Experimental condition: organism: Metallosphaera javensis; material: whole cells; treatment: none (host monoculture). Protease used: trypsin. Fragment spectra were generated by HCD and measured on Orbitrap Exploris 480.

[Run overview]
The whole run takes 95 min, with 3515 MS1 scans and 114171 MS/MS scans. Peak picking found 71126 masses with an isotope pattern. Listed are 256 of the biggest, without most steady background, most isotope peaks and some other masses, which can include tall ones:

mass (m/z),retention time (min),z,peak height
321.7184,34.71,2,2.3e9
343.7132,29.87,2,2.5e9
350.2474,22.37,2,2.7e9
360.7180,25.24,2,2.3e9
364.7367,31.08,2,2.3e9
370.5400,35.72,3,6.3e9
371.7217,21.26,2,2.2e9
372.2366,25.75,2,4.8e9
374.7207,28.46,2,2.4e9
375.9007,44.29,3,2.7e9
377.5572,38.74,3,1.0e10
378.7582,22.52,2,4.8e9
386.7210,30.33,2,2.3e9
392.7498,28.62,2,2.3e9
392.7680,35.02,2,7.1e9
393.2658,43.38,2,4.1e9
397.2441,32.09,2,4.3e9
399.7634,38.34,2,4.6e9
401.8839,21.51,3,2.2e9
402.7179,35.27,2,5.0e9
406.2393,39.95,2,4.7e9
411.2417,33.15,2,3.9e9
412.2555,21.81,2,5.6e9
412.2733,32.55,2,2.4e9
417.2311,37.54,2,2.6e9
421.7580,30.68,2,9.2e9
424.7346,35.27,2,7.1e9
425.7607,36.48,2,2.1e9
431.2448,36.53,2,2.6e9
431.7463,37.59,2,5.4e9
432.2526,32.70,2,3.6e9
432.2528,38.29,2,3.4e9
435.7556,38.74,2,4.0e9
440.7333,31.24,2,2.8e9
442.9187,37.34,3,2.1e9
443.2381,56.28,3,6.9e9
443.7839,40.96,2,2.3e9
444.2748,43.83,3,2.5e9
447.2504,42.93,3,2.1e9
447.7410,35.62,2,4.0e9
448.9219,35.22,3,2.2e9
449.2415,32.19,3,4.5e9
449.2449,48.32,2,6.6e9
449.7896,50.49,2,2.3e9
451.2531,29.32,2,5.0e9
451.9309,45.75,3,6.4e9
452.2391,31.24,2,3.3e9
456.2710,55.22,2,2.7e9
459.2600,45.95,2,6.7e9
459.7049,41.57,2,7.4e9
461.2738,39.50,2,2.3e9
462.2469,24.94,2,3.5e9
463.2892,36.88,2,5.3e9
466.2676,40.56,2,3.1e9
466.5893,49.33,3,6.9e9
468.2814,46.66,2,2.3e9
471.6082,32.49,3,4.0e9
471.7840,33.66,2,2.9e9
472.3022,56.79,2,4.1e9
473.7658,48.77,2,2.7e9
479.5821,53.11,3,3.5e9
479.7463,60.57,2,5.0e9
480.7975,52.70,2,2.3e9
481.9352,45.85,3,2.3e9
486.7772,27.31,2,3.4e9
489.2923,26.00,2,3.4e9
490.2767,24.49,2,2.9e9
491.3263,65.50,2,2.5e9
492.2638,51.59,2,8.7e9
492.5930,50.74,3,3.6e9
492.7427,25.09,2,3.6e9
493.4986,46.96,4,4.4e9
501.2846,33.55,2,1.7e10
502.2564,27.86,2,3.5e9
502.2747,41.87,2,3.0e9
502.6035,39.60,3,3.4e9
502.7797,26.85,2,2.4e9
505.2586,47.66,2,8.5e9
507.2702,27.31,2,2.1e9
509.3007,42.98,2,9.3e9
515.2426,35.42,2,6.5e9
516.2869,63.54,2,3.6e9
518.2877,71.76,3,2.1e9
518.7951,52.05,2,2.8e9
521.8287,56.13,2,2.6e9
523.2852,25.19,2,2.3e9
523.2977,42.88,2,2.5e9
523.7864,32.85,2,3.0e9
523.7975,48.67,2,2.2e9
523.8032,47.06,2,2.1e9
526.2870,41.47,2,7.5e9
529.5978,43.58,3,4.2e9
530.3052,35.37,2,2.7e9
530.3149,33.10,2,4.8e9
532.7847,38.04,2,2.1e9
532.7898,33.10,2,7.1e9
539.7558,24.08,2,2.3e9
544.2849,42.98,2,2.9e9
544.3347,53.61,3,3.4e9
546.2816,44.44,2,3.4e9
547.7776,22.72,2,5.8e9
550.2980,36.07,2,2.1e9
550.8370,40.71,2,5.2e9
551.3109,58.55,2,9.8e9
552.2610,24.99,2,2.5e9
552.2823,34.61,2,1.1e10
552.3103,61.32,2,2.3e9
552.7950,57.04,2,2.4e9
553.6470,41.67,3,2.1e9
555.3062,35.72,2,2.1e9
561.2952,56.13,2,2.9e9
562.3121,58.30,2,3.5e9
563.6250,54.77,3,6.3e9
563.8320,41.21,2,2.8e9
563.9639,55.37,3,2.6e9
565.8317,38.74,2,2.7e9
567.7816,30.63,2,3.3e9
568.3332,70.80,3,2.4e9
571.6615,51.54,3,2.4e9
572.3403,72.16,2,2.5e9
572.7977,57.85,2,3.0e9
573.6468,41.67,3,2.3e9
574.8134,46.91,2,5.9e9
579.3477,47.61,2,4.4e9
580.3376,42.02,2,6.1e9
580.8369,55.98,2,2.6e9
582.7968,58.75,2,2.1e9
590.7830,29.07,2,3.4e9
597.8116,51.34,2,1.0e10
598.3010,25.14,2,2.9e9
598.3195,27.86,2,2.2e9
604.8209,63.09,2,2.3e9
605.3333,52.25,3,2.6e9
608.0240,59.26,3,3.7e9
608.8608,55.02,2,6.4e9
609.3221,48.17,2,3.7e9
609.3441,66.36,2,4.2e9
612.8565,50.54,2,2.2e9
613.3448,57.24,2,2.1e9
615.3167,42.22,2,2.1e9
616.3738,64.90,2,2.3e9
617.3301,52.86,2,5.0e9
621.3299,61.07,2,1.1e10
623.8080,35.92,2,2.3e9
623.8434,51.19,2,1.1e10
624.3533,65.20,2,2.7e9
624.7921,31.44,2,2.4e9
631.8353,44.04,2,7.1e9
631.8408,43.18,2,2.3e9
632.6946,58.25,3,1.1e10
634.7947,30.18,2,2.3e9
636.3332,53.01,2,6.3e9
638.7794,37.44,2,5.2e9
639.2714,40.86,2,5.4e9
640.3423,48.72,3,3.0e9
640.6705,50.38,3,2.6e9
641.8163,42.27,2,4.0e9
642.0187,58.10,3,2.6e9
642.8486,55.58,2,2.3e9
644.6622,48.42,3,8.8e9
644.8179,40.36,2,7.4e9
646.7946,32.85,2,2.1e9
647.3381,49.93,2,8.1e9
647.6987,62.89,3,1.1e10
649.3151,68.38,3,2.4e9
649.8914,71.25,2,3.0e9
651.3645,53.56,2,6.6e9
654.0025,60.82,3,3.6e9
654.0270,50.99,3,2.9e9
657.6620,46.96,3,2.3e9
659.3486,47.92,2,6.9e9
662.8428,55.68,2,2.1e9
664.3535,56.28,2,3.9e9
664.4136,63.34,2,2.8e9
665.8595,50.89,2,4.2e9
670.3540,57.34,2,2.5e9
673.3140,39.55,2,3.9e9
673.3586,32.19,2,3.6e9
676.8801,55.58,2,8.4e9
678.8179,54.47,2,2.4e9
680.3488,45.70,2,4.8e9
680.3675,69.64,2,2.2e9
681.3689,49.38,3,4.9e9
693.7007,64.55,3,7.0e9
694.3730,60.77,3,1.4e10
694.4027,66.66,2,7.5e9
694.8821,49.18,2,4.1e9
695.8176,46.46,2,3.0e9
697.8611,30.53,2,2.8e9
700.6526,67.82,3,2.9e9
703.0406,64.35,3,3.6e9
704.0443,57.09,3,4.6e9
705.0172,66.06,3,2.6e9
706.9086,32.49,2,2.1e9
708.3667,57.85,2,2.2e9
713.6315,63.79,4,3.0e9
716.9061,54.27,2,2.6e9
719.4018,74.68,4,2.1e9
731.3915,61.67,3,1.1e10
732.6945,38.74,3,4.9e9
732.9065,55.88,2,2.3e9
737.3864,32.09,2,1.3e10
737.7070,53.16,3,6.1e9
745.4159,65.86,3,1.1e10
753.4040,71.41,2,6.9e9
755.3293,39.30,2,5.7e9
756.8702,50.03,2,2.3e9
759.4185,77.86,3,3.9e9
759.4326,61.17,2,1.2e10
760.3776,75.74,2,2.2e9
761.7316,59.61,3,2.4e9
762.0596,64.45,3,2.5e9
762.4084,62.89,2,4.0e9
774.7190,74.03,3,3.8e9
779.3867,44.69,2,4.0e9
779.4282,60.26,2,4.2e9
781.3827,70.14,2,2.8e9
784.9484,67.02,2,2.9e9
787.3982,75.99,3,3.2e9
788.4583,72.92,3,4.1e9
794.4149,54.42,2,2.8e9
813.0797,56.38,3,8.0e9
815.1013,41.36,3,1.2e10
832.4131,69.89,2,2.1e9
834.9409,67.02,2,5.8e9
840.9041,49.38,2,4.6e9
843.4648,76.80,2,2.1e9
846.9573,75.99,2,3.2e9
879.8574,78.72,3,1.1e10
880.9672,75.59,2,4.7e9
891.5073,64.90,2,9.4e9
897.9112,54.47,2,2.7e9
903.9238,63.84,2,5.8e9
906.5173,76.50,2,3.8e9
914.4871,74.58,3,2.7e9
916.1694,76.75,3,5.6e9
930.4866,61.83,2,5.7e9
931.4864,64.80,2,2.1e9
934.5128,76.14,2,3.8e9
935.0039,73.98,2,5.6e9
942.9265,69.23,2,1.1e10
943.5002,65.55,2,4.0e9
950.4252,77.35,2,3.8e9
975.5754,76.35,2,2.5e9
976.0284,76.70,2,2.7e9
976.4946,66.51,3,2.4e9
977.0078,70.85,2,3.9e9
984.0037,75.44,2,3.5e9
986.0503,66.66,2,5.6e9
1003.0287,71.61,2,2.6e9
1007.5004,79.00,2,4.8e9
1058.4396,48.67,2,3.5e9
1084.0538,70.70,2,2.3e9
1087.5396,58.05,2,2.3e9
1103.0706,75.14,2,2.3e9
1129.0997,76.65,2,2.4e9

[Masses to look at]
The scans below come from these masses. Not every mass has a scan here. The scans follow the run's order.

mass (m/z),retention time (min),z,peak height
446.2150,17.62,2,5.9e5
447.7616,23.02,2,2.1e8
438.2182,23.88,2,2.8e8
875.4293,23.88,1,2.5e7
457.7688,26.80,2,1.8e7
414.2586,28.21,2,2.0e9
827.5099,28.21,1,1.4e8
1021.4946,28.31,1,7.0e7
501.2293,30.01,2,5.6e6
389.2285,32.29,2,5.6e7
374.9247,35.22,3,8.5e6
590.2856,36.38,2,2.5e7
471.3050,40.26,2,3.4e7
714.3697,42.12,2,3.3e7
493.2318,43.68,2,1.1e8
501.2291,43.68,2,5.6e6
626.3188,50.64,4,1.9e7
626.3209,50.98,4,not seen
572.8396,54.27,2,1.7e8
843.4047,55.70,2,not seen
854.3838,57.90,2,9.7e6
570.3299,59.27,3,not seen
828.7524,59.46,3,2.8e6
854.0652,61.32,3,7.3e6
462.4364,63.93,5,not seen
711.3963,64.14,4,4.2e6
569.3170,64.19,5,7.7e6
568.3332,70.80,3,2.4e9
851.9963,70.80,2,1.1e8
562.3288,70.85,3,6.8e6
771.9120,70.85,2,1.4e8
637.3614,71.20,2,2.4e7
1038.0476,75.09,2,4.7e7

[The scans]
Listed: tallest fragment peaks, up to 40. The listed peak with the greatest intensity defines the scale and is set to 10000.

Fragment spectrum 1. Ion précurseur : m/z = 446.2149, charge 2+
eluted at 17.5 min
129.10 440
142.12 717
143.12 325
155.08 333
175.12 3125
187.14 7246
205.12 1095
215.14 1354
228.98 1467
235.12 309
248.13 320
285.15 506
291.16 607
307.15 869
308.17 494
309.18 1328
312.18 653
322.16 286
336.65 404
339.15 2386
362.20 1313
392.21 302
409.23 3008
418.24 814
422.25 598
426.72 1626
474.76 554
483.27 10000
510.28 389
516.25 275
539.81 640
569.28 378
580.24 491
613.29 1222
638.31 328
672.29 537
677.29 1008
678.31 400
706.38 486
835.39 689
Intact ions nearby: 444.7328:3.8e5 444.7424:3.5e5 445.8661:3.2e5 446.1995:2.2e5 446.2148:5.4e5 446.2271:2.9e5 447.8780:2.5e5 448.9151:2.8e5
Peptide call: LTPEEM(ox)R
Assignment confidence: probable
Other contenders: none in contention
Annotated peaks: y1+ 175.12; a2+ 187.14; b2+ 215.14; y5-CH4SO++ 307.15; y2+ 322.16; y5++ 339.15; y4+ 580.24; y5-CH4SO+ 613.29; y5+ 677.29

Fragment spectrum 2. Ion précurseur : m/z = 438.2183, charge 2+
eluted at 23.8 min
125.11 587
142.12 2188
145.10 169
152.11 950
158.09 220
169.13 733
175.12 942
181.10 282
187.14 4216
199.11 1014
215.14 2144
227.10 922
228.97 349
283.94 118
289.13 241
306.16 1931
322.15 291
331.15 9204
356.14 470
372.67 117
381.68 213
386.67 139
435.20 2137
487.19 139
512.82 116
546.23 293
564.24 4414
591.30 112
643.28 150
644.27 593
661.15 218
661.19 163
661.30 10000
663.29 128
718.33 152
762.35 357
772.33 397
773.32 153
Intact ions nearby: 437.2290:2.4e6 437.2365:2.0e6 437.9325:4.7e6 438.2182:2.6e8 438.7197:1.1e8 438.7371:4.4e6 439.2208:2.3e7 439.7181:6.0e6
Compared with scan 1, the neutral mass is about 15.99 Da lighter. Recurring here: scan 1's b2+ and y1+. Moved by the same mass, divided by the ion's charge: scan 1's y2+ to 306.16, y4+ to 564.24, y5+ to 661.30, y5++ to 331.15.
Peptide call: LTPEEMR
Assignment confidence: secure
Other contenders: none in contention
Annotated peaks: y1-NH3+ 158.09; y1+ 175.12; int TP-H2O 181.10; a2+ 187.14; int TP 199.11; b2+ 215.14; int PE 227.10; y2-NH3+ 289.13; y2+ 306.16; y5-H2O++ 322.15; y5++ 331.15; int PEE 356.14; y6-H2O++ 372.67; y6++ 381.68; y3+ 435.20; y4-H2O+ 546.23; y4+ 564.24; y5-H2O+ 643.28; y5-NH3+ 644.27; y5+ 661.30; y6+ 762.35

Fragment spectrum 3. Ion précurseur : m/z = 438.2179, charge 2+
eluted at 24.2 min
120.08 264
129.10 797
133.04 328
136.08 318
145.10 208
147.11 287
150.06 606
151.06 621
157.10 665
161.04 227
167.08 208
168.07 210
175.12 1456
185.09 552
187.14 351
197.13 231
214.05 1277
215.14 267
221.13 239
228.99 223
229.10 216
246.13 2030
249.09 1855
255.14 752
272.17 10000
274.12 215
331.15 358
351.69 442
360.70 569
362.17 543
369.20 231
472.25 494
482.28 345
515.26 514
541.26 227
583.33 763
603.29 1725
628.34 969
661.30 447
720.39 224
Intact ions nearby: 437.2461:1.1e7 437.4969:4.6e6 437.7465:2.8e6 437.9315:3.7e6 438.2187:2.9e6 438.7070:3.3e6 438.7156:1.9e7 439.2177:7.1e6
Same precursor as scan 2 and at about the same time. Recurring here: that scan's b2+, y1+, y5+ and y5++.
Peptide call: LTPEEMR
Assignment confidence: favoured
Other contenders: none in contention
Annotated peaks: y1+ 175.12; a2+ 187.14; b2-H2O+ 197.13; b2+ 215.14; y5++ 331.15; y5+ 661.30

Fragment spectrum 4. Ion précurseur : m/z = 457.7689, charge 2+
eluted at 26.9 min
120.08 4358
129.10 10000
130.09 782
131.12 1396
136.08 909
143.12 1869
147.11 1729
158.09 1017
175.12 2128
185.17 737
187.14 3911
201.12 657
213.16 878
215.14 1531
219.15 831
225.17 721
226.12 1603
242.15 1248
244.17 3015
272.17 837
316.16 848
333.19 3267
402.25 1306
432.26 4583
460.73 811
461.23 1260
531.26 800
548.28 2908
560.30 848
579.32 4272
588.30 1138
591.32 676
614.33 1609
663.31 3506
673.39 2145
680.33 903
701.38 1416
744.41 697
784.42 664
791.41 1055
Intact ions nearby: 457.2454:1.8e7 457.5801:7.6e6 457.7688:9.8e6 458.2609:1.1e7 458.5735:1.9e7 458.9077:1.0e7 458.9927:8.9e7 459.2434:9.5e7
Peptide call: LQIVNEAK
Assignment confidence: probable
Other contenders: none in contention
Annotated peaks: y1-H2O+ 129.10; y1-NH3+ 130.09; y1+ 147.11; y2-NH3+ 201.12; b2+ 242.15; y4+ 461.23; y5+ 560.30; y6+ 673.39; y7-NH3+ 784.42
Likely also present: RLYDDKFVTGR [z=3] - y1+ 175.12; y3+ 333.19; y4+ 432.26; b4+ 548.28; y5+ 579.32; b5+ 663.31; b6+ 791.41

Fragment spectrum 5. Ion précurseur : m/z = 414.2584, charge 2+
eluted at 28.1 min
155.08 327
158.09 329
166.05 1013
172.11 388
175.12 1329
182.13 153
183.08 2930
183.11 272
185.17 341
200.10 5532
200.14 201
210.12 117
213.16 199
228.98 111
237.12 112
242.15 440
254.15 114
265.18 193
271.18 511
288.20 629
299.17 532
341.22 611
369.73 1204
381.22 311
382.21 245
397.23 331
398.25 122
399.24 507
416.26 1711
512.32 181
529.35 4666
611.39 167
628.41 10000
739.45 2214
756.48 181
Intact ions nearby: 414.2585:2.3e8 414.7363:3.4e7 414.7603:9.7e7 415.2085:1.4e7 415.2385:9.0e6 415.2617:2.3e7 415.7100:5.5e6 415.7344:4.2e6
Peptide call: AQVIQIR
Assignment confidence: secure
Other contenders: none in contention
Annotated peaks: y1-NH3+ 158.09; a2+ 172.11; y1+ 175.12; b2-NH3+ 183.08; int VI-CO 185.17; b2+ 200.10; int VI 213.16; int IQ 242.15; y4++ 265.18; a3+ 271.18; y2+ 288.20; b3+ 299.17; int QVI 341.22; y3-H2O+ 398.25; y3-NH3+ 399.24; y3+ 416.26; y4-NH3+ 512.32; y4+ 529.35; y5-NH3+ 611.39; y5+ 628.41; y6-NH3+ 739.45; y6+ 756.48

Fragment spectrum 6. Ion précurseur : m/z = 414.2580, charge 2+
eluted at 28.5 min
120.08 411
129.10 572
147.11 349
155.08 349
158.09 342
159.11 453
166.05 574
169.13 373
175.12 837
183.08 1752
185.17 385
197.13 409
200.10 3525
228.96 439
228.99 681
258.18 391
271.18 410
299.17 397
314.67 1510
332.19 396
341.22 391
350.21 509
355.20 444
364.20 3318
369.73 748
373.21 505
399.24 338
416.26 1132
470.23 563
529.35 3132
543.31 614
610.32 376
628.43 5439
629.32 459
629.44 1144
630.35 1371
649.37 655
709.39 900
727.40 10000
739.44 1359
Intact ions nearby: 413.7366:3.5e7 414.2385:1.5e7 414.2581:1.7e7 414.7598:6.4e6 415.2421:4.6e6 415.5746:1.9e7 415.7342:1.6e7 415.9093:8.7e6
Same precursor as scan 5 and at about the same time. The peaks in common include that scan's b2+, b3+, y1+, y3+ and y4+.
Peptide call: AQVIQIR
Assignment confidence: secure
Other contenders: none in contention
Annotated peaks: y1-NH3+ 158.09; y1+ 175.12; b2-NH3+ 183.08; b2+ 200.10; a3+ 271.18; b3+ 299.17; int QVI 341.22; y3-NH3+ 399.24; y3+ 416.26; y4+ 529.35; y6-NH3+ 739.44

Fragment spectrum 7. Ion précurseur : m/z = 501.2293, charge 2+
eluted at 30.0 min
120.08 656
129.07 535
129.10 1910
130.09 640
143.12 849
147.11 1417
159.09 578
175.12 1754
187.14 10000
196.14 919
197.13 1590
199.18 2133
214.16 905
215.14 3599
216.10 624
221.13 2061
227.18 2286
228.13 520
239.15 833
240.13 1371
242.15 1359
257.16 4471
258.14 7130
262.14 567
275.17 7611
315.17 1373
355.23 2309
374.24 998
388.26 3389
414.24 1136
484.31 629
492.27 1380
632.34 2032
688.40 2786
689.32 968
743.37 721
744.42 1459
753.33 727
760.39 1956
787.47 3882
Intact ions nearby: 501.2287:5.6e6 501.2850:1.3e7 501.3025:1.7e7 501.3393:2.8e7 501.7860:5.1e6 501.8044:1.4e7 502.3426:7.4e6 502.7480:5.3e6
Peptide call: TFSM(ox)TGWR
Assignment confidence: probable
Other contenders: none in contention
Annotated peaks: immonium F 120.08; immonium W 159.09; y1+ 175.12; a2+ 221.13; y6+ 753.33

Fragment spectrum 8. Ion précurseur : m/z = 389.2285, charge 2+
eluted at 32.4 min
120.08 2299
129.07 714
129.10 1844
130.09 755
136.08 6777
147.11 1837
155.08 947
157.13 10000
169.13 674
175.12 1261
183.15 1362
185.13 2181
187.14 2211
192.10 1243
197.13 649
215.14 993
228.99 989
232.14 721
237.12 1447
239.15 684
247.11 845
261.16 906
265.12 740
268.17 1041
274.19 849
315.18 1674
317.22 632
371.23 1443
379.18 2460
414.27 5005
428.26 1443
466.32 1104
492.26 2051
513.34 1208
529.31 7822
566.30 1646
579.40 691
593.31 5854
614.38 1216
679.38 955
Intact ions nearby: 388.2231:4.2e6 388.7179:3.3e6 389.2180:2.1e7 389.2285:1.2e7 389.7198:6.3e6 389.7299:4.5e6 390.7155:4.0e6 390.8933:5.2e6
Peptide call: YTVPGIK
Assignment confidence: secure
Other contenders: none in contention
Annotated peaks: y1-H2O+ 129.10; y1-NH3+ 130.09; immonium Y 136.08; y1+ 147.11; a2+ 237.12; b2-H2O+ 247.11; b2+ 265.12; int PGI 268.17; y3+ 317.22; y4+ 414.27; y5+ 513.34; y6+ 614.38

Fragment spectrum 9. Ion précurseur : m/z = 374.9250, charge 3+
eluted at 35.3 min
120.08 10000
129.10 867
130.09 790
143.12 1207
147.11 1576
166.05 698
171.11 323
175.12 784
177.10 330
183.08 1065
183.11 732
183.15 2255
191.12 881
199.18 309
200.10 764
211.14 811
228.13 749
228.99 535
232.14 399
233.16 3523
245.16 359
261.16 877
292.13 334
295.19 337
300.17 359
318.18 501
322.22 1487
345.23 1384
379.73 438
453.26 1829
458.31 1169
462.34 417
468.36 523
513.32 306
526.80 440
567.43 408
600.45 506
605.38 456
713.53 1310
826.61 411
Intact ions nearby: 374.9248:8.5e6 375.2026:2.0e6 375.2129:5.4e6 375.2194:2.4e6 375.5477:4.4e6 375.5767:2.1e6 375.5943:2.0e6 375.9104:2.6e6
Peptide call: AQPIIVK(me)LVK
Assignment confidence: probable
Other contenders: none in contention
Annotated peaks: y1-H2O+ 129.10; y1-NH3+ 130.09; y1+ 147.11; b2-NH3+ 183.08; b2+ 200.10; y8++ 462.34; y5+ 600.45; y6+ 713.53; y7+ 826.61

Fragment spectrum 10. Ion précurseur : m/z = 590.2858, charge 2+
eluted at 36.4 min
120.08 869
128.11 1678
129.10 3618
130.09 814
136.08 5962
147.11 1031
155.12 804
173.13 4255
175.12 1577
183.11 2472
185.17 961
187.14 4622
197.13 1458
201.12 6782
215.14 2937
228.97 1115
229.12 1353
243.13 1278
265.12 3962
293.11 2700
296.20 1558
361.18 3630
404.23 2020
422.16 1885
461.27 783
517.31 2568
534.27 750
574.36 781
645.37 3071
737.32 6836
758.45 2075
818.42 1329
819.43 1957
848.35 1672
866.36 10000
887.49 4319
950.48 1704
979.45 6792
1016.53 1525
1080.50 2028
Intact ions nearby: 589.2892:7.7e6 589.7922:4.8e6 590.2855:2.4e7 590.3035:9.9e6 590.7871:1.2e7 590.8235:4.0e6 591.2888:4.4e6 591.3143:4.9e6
Peptide call: VTIEFNDGER
Assignment confidence: secure
Other contenders: none in contention
Annotated peaks: immonium F 120.08; a2+ 173.13; y1+ 175.12; b2-H2O+ 183.11; int TI-CO 187.14; int TI-H2O 197.13; b2+ 201.12; int TI 215.14; int IE 243.13; b3-H2O+ 296.20; y3+ 361.18; y6+ 737.32; y7-H2O+ 848.35; y7+ 866.36; y8+ 979.45; y9+ 1080.50
Likely also present: YEELQITAGR [z=2] - b2+ 293.11; y4+ 404.23; b3+ 422.16; y5+ 517.31; y6+ 645.37; y7+ 758.45; y8+ 887.49

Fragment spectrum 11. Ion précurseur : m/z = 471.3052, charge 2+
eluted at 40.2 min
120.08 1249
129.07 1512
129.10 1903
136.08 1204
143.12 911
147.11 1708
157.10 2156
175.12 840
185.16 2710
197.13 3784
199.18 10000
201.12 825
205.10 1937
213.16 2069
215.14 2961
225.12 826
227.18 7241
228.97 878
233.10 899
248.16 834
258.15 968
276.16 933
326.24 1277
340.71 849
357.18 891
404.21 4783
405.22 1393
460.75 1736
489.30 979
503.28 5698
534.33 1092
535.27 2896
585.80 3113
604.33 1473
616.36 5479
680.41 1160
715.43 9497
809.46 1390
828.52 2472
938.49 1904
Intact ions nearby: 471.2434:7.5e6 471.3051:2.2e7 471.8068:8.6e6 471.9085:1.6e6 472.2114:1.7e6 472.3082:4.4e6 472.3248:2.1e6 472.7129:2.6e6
Peptide call: ILVIVGAEK
Assignment confidence: secure
Other contenders: none in contention
Annotated peaks: int GA 129.07; y1-H2O+ 129.10; y1+ 147.11; int VG 157.10; int LV-CO 185.16; a2+ 199.18; int LV 213.16; b2+ 227.18; y2-H2O+ 258.15; y2+ 276.16; b3+ 326.24; int VGAE 357.18; y4+ 404.21; y5+ 503.28; y6+ 616.36; y7+ 715.43; y8+ 828.52

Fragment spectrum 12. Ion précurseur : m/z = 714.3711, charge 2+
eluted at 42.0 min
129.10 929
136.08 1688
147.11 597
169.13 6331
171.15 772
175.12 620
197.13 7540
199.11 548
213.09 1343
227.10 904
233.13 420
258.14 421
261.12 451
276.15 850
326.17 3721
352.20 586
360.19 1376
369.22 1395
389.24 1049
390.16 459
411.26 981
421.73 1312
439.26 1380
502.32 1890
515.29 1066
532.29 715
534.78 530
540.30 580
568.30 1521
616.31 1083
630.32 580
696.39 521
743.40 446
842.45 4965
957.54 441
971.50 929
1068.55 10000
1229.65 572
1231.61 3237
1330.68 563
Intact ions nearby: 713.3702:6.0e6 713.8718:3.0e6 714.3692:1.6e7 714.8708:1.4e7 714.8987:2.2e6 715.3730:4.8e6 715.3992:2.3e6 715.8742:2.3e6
Peptide call: PVYPEPNVYPPR
Assignment confidence: secure
Other contenders: none in contention
Annotated peaks: immonium Y 136.08; a2+ 169.13; y1+ 175.12; b2+ 197.13; int PE-CO 199.11; int PE 227.10; int YP-CO 233.13; int YP 261.12; y3-NH3+ 352.20; b3+ 360.19; y3+ 369.22; int YPE 390.16; y7++ 421.73; y4+ 532.29; y9++ 534.78; y10++ 616.31; y7+ 842.45; y8+ 971.50; y9+ 1068.55; y10+ 1231.61; y11+ 1330.68

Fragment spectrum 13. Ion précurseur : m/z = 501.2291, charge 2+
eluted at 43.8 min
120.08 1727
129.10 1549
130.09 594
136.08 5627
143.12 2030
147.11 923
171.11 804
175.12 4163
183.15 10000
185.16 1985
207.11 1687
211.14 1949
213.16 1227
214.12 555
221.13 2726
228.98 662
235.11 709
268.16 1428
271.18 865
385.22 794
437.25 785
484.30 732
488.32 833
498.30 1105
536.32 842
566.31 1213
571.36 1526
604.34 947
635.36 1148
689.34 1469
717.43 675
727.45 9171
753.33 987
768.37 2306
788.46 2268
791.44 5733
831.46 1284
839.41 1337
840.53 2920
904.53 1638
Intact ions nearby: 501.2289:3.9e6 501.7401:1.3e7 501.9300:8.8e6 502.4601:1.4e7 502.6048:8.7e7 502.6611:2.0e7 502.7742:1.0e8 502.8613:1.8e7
Peptide call: TFSM(ox)TGWR
Assignment confidence: probable
Other contenders: none in contention
Annotated peaks: immonium F 120.08; y1+ 175.12; a2+ 221.13; y6-CH4SO+ 689.34; y6+ 753.33

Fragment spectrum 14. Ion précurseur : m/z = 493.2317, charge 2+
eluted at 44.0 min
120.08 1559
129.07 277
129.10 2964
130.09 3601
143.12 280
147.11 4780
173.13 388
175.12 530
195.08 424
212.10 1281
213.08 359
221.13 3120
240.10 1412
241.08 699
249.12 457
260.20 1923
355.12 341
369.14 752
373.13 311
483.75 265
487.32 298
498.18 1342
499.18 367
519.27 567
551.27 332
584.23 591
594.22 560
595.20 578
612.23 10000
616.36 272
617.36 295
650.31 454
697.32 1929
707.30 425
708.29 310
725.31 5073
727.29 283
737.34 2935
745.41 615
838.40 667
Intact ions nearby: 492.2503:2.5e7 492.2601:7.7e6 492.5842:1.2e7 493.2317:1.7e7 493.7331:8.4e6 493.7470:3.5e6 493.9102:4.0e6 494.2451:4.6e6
Peptide call: TFSMTGWR
Assignment confidence: secure
Other contenders: none in contention
Annotated peaks: immonium F 120.08; y1+ 175.12; a2+ 221.13; b2+ 249.12; y4+ 519.27; y5+ 650.31; y6+ 737.34

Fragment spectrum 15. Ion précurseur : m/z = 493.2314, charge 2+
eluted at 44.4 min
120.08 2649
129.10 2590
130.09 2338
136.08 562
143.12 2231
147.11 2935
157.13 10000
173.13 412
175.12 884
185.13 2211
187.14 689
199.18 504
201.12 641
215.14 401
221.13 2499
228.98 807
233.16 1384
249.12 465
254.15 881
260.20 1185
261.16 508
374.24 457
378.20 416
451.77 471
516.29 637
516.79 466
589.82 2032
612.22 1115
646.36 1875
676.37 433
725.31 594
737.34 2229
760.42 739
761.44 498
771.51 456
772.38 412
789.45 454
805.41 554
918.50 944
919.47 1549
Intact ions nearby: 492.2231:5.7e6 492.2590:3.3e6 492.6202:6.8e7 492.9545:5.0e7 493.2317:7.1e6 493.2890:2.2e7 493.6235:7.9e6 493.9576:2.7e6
The same precursor as scan 14 and at about the same time. The peaks in common include scan 14's b2+, y1+ and y6+.
Peptide call: TFSMTGWR
Assignment confidence: favoured
Other contenders: none in contention
Annotated peaks: immonium F 120.08; y1+ 175.12; a2+ 221.13; b2+ 249.12; y6+ 737.34

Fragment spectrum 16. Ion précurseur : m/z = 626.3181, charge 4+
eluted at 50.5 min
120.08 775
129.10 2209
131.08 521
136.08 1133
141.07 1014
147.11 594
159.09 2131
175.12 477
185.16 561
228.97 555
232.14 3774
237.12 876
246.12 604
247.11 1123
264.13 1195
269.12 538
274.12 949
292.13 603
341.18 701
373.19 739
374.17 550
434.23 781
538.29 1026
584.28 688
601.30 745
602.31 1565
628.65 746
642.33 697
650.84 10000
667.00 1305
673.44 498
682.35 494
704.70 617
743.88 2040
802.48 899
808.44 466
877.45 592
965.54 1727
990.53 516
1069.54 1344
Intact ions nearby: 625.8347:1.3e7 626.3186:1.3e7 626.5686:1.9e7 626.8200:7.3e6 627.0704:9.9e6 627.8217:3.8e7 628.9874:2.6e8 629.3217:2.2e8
Peptide call: QYVIN(deam)GPDKWPGANYVVRPDGR
Assignment confidence: probable
Other contenders: none in contention
Annotated peaks: immonium Y 136.08; immonium W 159.09; y1+ 175.12; y2+ 232.14; a2+ 264.13; b2-H2O+ 274.12; b2+ 292.13; int PDK 341.18; b3-H2O+ 373.19; b3-NH3+ 374.17; y12+++ 434.23; y9++ 538.29; b5-H2O+ 601.30; y11++ 602.31; y17+++ 628.65; y12-NH3++ 642.33; y12++ 650.84; y18+++ 667.00; y6-NH3+ 682.35; y19+++ 704.70; y13++ 743.88; b19-H2O++ 1069.54

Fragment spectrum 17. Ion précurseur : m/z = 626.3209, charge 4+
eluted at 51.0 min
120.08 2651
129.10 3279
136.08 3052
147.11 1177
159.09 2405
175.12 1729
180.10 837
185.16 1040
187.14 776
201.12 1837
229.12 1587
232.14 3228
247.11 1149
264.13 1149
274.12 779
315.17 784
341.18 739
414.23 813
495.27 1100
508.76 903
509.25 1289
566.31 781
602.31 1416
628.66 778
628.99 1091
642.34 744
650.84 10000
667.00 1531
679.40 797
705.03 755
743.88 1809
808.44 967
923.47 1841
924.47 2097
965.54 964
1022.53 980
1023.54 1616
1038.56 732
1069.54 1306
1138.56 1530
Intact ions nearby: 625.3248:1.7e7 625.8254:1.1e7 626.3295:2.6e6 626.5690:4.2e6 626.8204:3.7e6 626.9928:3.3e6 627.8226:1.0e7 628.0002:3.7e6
Same precursor as scan 16 and at about the same time. The peaks in common include scan 16's y1+, y2+, y11++, y12++, y13++, y17+++ and y18+++.
Peptide call: QYVIN(deam)GPDKWPGANYVVRPDGR
Assignment confidence: favoured
Other contenders: QYVINGPDKWPGANYVVRPDGR via the M+1 peak - outside chance
A deamidated peptide is hard to tell from a heavier isotope of the unmodified one.
Annotated peaks under the best match: immonium Y 136.08; immonium W 159.09; y1+ 175.12; int IN(deam)-CO 201.12; int IN(deam) 229.12; y2+ 232.14; a2+ 264.13; b2-H2O+ 274.12; int PDK 341.18; b9++ 508.76; y11++ 602.31; y17+++ 628.66; y17+++ iso1 628.99; y12++ 650.84; y18+++ 667.00; y13++ 743.88; b19-H2O++ 1069.54

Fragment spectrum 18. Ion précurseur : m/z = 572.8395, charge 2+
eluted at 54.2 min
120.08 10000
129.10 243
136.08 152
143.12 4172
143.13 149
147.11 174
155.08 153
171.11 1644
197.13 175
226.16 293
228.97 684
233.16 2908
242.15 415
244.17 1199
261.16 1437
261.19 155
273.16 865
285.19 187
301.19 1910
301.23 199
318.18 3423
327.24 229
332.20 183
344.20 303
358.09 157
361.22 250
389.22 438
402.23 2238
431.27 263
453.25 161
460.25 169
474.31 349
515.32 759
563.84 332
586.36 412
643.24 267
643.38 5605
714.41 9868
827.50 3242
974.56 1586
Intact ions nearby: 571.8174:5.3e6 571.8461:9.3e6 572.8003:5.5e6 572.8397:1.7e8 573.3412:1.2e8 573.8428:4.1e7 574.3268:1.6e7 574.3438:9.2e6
Peptide call: GIFLAGAITGPK
Assignment confidence: secure
Other contenders: none in contention
Annotated peaks: immonium F 120.08; y1-H2O+ 129.10; a2+ 143.12; y1+ 147.11; int GP 155.08; b2+ 171.11; y2-H2O+ 226.16; int IF-CO 233.16; int LAG 242.15; y2+ 244.17; int IF 261.16; y3+ 301.19; b3+ 318.18; int FLA 332.20; int FLAG 389.22; y4+ 402.23; b4+ 431.27; y5+ 515.32; p-H2O++ 563.84; y6+ 586.36; y7+ 643.38; y8+ 714.41; y9+ 827.50; y10+ 974.56

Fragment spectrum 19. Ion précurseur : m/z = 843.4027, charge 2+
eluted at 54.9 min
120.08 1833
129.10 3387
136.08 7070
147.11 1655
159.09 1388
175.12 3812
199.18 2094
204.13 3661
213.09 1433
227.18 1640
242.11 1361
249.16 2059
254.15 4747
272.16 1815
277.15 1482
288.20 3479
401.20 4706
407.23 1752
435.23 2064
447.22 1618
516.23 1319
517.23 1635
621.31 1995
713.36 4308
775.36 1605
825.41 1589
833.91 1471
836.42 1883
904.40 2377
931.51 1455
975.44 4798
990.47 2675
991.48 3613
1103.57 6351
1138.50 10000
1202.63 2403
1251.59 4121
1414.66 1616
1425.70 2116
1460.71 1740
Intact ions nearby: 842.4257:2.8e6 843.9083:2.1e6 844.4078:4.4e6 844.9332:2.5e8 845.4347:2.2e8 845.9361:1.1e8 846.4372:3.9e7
Peptide call: ASLYIYAENED(me)DLR
Assignment confidence: outside chance
Other contenders: ASLYIYAENEDD(me)LR - outside chance; ASLYIYAENE(me)DDLR - outside chance
These differ only in where the modification sits.
Annotated peaks under the best match: immonium Y 136.08; y1+ 175.12; int LY-CO 249.16; b3-H2O+ 254.15; b3+ 272.16; int LY 277.15; y2+ 288.20; a4+ 407.23; b4+ 435.23; y6+ 775.36; y7+ 904.40; y8+ 975.44; y9+ 1138.50; y10+ 1251.59; y11+ 1414.66

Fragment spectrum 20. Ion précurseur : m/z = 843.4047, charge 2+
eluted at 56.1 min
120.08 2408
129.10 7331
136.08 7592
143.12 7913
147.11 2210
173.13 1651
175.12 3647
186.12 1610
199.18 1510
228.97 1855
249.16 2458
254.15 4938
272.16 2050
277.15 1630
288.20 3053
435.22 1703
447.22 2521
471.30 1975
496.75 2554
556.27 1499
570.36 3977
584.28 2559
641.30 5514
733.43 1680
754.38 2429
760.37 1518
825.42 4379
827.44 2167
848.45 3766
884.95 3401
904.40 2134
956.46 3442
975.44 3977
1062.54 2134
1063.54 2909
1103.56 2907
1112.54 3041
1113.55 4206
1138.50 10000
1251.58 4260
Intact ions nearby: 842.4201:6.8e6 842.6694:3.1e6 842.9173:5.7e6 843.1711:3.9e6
Peptide call: ASLYIYAENED(me)DLR
Assignment confidence: outside chance
Other contenders: ASLYIYAENEDD(me)LR - outside chance; ASLYIYAE(me)NEDDLR - outside chance; ASLYIYAENE(me)DDLR - outside chance
These differ only in where the modification sits.
Annotated peaks under the best match: immonium Y 136.08; y1+ 175.12; b3-H2O+ 254.15; b3+ 272.16; y2+ 288.20; b4+ 435.22; y7+ 904.40; y8+ 975.44; y9+ 1138.50; y10+ 1251.58

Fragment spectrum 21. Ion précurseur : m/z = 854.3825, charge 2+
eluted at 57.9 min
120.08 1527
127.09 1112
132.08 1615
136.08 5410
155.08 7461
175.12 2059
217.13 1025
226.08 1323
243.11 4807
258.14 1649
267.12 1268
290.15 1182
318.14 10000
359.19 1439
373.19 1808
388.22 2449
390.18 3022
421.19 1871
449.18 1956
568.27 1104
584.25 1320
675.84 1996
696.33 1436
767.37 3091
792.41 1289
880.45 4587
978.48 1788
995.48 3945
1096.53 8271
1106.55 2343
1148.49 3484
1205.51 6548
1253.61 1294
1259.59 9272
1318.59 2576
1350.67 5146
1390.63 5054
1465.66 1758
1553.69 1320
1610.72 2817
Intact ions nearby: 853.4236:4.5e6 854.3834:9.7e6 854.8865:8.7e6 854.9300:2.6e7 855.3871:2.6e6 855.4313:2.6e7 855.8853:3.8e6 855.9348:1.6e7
Peptide call: PGYMYTDLAQTYER
Assignment confidence: probable
Other contenders: none in contention
Annotated peaks: a2+ 127.09; immonium Y 136.08; b2+ 155.08; y1+ 175.12; a3+ 290.15; b3+ 318.14; a4+ 421.19; b4+ 449.18; y4+ 568.27; y5+ 696.33; y6+ 767.37; y7+ 880.45; y8+ 995.48; y9+ 1096.53; y10+ 1259.59; y11+ 1390.63; y12+ 1553.69; y13+ 1610.72

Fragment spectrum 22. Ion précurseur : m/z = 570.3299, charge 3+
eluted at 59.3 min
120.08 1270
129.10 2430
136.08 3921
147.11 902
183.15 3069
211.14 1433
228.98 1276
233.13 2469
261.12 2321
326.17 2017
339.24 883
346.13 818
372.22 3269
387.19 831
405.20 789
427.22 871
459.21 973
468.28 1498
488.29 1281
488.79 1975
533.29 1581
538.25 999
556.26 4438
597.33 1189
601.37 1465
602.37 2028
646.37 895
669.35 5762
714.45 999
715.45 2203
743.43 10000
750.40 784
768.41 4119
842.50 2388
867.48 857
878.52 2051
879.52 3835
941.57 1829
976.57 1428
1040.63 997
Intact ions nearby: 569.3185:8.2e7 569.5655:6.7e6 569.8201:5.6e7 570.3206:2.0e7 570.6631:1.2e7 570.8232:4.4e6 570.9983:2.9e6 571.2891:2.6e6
Peptide call: PLDTEIVVVPLKEEK
Assignment confidence: secure
Other contenders: none in contention
Annotated peaks: y1-H2O+ 129.10; y1+ 147.11; a2+ 183.15; b2+ 211.14; b3+ 326.17; int PLK 339.24; int DTE 346.13; y6++ 372.22; y3-H2O+ 387.19; y3+ 405.20; b4+ 427.22; int LDTE 459.21; int PLKE 468.28; y4+ 533.29; b5-H2O+ 538.25; b5+ 556.26; int PLKEE 597.33; y5+ 646.37; b6+ 669.35; y6+ 743.43; b7-H2O+ 750.40; b7+ 768.41; y7+ 842.50; b8+ 867.48; y8+ 941.57; y9+ 1040.63

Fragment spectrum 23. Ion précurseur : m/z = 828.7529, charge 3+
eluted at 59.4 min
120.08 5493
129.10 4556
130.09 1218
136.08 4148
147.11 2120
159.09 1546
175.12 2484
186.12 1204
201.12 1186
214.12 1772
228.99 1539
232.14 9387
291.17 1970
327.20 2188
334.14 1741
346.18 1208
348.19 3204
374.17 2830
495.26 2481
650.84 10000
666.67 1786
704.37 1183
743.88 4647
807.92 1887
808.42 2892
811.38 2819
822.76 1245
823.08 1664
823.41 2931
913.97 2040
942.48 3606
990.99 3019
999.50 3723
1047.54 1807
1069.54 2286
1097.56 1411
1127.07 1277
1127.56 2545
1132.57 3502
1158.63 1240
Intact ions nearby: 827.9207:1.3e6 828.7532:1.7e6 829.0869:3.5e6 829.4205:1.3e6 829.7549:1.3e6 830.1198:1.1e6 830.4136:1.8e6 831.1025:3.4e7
Relative to scan 16, the neutral mass is about 18.01 Da lighter. Recurring here: scan 16's y1+, y2+, y12++ and y13++.
Peptide call: (pyro)-QYVINGPDKWPGANYVVRPDGR
Assignment confidence: probable
Other contenders: none in contention
Annotated peaks: immonium Y 136.08; immonium W 159.09; y1+ 175.12; y2+ 232.14; int VIN 327.20; a3+ 346.18; b3+ 374.17; y12++ 650.84; y19+++ 704.37; y13++ 743.88; p-NH3+++ 823.08; p-NH3+++ iso1 823.41; y16++ 913.97; y17++ 942.48; y18-NH3++ 990.99; y18++ 999.50; y19-NH3++ 1047.54; b19++ 1069.54

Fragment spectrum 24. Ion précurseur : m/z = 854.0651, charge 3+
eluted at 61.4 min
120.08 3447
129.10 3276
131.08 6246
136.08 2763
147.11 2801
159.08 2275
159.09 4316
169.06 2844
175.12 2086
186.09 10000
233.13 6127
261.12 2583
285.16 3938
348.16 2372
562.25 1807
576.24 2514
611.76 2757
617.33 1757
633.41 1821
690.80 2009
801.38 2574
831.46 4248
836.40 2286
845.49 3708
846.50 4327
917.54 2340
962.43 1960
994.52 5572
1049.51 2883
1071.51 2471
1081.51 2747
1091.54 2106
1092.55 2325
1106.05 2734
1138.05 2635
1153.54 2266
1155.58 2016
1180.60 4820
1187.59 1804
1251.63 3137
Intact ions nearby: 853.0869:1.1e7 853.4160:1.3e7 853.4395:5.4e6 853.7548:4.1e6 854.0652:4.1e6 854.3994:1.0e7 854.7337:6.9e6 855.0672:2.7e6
Peptide call: SAPYSMKDYEHAWYTLENNLK
Assignment confidence: probable
Other contenders: none in contention
Annotated peaks: y1-H2O+ 129.10; a2+ 131.08; immonium Y 136.08; y1+ 147.11; b2+ 159.08; immonium W 159.09; int PYS 348.16; y5+ 617.33; b12++ 690.80; y7+ 831.46; y8+ 994.52; y17++ 1071.51; y9+ 1180.60; y10+ 1251.63

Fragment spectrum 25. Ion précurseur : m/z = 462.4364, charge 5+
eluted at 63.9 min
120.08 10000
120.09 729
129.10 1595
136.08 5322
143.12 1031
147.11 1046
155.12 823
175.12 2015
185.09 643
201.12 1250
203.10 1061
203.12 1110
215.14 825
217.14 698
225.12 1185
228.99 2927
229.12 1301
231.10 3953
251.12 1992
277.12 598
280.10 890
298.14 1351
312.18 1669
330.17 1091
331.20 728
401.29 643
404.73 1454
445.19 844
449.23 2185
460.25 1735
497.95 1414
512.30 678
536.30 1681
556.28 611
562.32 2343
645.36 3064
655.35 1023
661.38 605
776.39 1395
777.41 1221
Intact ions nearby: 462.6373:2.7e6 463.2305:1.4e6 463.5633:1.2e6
Peptide call: TEVDEEEAK(me)QALE(me)FVLHHR
Assignment confidence: outside chance
Other contenders: TEVDE(me)EEAK(me)QALEFVLHHR - outside chance; TEVDEE(me)EAK(me)QALEFVLHHR - outside chance; TEVDEEE(me)AK(me)QALEFVLHHR - outside chance
These differ only in where the modification sits.
Annotated peaks under the best match: immonium F 120.08; y1+ 175.12; int EV-CO 201.12; a2+ 203.10; y3++ 225.12; int EV 229.12; b2+ 231.10; y2+ 312.18; b3+ 330.17; y5++ 331.20; y6++ 404.73; b4+ 445.19; y3+ 449.23; y4+ 562.32; y5+ 661.38

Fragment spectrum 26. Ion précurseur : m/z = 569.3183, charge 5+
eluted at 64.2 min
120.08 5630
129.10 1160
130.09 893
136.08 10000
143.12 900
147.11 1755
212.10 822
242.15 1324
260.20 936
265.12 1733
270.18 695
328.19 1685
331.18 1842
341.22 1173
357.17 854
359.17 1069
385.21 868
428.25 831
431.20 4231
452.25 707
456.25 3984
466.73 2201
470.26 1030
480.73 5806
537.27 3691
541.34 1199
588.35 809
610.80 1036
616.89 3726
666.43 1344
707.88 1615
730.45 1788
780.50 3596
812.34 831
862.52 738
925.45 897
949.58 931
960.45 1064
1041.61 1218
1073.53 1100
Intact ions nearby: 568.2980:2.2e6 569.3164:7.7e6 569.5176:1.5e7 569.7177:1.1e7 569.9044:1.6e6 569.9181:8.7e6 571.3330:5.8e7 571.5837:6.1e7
Peptide call: HGVIHSDDVLFYGAVGILPRPEPLIK
Assignment confidence: probable
Other contenders: none in contention
Annotated peaks: immonium F 120.08; y1-H2O+ 129.10; y1-NH3+ 130.09; immonium Y 136.08; y1+ 147.11; y2+ 260.20; int GVI 270.18; int DVL 328.19; int AVGI 341.22; b8++ 431.20; b9++ 480.73; b10++ 537.27; b11++ 610.80; y11++ 616.89; y12++ 666.43; y14++ 730.45; y8+ 949.58; b9+ 960.45; b10+ 1073.53

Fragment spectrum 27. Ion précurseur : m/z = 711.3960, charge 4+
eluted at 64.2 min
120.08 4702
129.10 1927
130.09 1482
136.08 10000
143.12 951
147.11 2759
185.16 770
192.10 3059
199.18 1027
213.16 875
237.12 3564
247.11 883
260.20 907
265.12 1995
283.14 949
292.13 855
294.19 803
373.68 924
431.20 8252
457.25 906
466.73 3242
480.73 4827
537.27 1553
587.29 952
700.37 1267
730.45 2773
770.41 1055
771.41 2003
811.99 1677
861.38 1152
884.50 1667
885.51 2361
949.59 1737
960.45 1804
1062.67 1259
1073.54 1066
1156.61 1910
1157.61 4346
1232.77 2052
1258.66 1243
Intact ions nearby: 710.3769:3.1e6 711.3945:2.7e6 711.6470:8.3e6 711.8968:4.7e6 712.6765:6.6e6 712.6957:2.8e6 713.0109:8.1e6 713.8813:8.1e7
The same neutral mass as scan 26, at another charge and at about the same time. Recurring here: that scan's b9+, b9++, b10+, b10++, y1+, y2+, y8+ and y14++.
Peptide call: HGVIHSDDVLFYGAVGILPRPEPLIK
Assignment confidence: probable
Other contenders: none in contention
Annotated peaks: immonium F 120.08; y1-H2O+ 129.10; y1-NH3+ 130.09; immonium Y 136.08; y1+ 147.11; int VI-CO 185.16; int VI 213.16; y2+ 260.20; int YGA 292.13; b7++ 373.68; b8++ 431.20; b9++ 480.73; b10++ 537.27; y14++ 730.45; y15++ 811.99; b8+ 861.38; y16++ 885.51; y8+ 949.59; b9+ 960.45; y9+ 1062.67; b10+ 1073.54; y11+ 1232.77

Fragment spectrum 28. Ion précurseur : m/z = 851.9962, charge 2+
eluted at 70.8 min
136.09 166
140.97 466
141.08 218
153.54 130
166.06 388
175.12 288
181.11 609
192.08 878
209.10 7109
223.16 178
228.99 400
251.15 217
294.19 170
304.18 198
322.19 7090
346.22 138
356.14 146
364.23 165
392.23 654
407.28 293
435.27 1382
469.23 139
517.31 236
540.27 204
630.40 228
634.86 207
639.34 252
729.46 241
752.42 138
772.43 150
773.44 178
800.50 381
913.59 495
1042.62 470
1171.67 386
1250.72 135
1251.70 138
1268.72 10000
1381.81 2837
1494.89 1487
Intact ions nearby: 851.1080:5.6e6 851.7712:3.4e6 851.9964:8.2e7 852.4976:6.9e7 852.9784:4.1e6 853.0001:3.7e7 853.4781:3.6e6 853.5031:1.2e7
Peptide call: AHILPEELAVIAASIR
Assignment confidence: secure
Other contenders: none in contention
Annotated peaks: y1+ 175.12; a2+ 181.11; b2+ 209.10; int HI-CO 223.16; int HI 251.15; a3+ 294.19; b3-H2O+ 304.18; b3+ 322.19; int PEE 356.14; int HIL 364.23; a4+ 407.28; b4+ 435.27; int LPEE 469.23; y5+ 517.31; int PEELA 540.27; y6+ 630.40; y12++ 634.86; int PEELAV 639.34; y7+ 729.46; y8+ 800.50; y9+ 913.59; y10+ 1042.62; y11+ 1171.67; y12-H2O+ 1250.72; y12-NH3+ 1251.70; y12+ 1268.72; y13+ 1381.81; y14+ 1494.89

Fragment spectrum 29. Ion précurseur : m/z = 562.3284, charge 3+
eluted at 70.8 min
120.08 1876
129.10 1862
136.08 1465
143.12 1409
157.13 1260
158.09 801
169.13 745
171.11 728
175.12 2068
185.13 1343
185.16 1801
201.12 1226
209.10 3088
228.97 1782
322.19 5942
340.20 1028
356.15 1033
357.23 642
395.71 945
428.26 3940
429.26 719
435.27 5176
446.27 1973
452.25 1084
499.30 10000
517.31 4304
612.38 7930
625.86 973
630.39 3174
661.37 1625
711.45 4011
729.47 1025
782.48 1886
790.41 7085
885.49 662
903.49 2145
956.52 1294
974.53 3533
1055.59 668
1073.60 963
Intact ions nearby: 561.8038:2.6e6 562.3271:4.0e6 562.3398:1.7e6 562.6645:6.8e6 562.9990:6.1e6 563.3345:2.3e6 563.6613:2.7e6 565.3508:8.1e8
Peptide call: unknown

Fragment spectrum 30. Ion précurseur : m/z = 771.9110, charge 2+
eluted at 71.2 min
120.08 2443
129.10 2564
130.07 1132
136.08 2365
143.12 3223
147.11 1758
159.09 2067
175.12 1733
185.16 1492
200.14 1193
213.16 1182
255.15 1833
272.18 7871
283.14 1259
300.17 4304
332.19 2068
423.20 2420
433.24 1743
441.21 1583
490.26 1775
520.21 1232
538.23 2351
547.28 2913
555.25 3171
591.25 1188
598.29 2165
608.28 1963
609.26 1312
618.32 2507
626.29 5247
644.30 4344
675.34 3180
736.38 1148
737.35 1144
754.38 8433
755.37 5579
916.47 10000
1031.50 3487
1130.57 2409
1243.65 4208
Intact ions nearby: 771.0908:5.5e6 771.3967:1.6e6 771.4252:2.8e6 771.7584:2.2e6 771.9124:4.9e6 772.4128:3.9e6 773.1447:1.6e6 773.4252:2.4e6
Peptide call: WILVDPLTEDSVR
Assignment confidence: probable
Other contenders: none in contention
Annotated peaks: immonium W 159.09; y1+ 175.12; a2+ 272.18; b2+ 300.17; y8+ 916.47; y9+ 1031.50; y10+ 1130.57; y11+ 1243.65

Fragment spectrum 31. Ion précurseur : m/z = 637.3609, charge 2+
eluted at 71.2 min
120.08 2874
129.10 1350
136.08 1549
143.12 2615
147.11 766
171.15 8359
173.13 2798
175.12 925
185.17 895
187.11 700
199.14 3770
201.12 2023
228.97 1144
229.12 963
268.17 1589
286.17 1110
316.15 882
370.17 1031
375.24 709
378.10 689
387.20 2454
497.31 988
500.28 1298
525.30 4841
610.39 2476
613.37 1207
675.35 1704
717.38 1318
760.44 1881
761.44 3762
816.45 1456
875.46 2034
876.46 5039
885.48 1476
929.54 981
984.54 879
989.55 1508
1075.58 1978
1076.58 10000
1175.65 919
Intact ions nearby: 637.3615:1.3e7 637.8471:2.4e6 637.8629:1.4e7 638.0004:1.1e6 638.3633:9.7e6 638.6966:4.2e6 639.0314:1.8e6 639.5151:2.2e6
Peptide call: VVSIDFLLPRD
Assignment confidence: secure
Other contenders: none in contention
Annotated peaks: immonium F 120.08; a2+ 171.15; b2+ 199.14; b3-H2O+ 268.17; b3+ 286.17; int SID 316.15; y3-NH3+ 370.17; y3+ 387.20; y4+ 500.28; y5+ 613.37; y6+ 760.44; y7+ 875.46; y9+ 1075.58

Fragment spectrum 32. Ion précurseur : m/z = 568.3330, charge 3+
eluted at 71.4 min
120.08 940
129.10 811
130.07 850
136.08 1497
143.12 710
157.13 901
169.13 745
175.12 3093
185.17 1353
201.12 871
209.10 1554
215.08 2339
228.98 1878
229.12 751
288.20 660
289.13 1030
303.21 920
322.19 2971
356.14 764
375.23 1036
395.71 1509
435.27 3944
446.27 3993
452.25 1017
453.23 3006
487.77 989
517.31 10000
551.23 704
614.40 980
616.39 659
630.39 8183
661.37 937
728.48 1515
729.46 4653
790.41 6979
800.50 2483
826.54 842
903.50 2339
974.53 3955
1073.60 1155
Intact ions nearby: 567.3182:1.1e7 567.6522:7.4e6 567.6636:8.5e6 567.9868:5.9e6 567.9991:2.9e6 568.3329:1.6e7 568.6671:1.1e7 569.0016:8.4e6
Same neutral mass as scan 28, in a different charge state. Shared peaks include that scan's b2+, b3+, b4+, y1+, y5+, y6+, y7+ and y8+.
Peptide call: AHILPEELAVIAASIR
Assignment confidence: secure
Other contenders: none in contention
Annotated peaks: y1+ 175.12; int SI 201.12; b2+ 209.10; y2+ 288.20; b3+ 322.19; int PEE 356.14; y3+ 375.23; b7++ 395.71; b4+ 435.27; y4+ 446.27; b8++ 452.25; b9++ 487.77; y5+ 517.31; y6+ 630.39; b6+ 661.37; y7+ 729.46; b7+ 790.41; y8+ 800.50; b8+ 903.50; b9+ 974.53; b10+ 1073.60

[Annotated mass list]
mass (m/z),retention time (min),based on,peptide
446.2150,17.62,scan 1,LTPEEM(ox)R
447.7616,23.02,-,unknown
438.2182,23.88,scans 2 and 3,LTPEEMR
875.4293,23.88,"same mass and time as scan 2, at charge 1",LTPEEMR
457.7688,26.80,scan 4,LQIVNEAK
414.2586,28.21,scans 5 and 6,AQVIQIR
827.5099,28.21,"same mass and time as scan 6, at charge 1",AQVIQIR
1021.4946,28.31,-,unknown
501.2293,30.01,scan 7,TFSM(ox)TGWR
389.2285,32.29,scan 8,YTVPGIK
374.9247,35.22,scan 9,AQPIIVK(me)LVK
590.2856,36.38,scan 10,VTIEFNDGER
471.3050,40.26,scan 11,ILVIVGAEK
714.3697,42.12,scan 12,PVYPEPNVYPPR
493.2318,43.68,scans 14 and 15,TFSMTGWR
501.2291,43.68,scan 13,TFSM(ox)TGWR
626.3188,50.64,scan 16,QYVIN(deam)GPDKWPGANYVVRPDGR
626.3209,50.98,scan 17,QYVIN(deam)GPDKWPGANYVVRPDGR (uncertain)
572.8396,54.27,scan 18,GIFLAGAITGPK
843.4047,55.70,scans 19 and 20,ASLYIYAENED(me)DLR (site uncertain)
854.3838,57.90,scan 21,PGYMYTDLAQTYER
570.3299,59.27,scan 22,PLDTEIVVVPLKEEK
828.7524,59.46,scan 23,(pyro)-QYVINGPDKWPGANYVVRPDGR
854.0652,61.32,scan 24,SAPYSMKDYEHAWYTLENNLK
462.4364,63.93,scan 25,TEVDEEEAK(me)QALE(me)FVLHHR (only a guess)
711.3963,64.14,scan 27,HGVIHSDDVLFYGAVGILPRPEPLIK
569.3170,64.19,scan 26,HGVIHSDDVLFYGAVGILPRPEPLIK
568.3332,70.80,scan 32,AHILPEELAVIAASIR
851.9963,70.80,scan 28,AHILPEELAVIAASIR
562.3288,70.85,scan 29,unknown
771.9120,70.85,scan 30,WILVDPLTEDSVR
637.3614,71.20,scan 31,VVSIDFLLPRD
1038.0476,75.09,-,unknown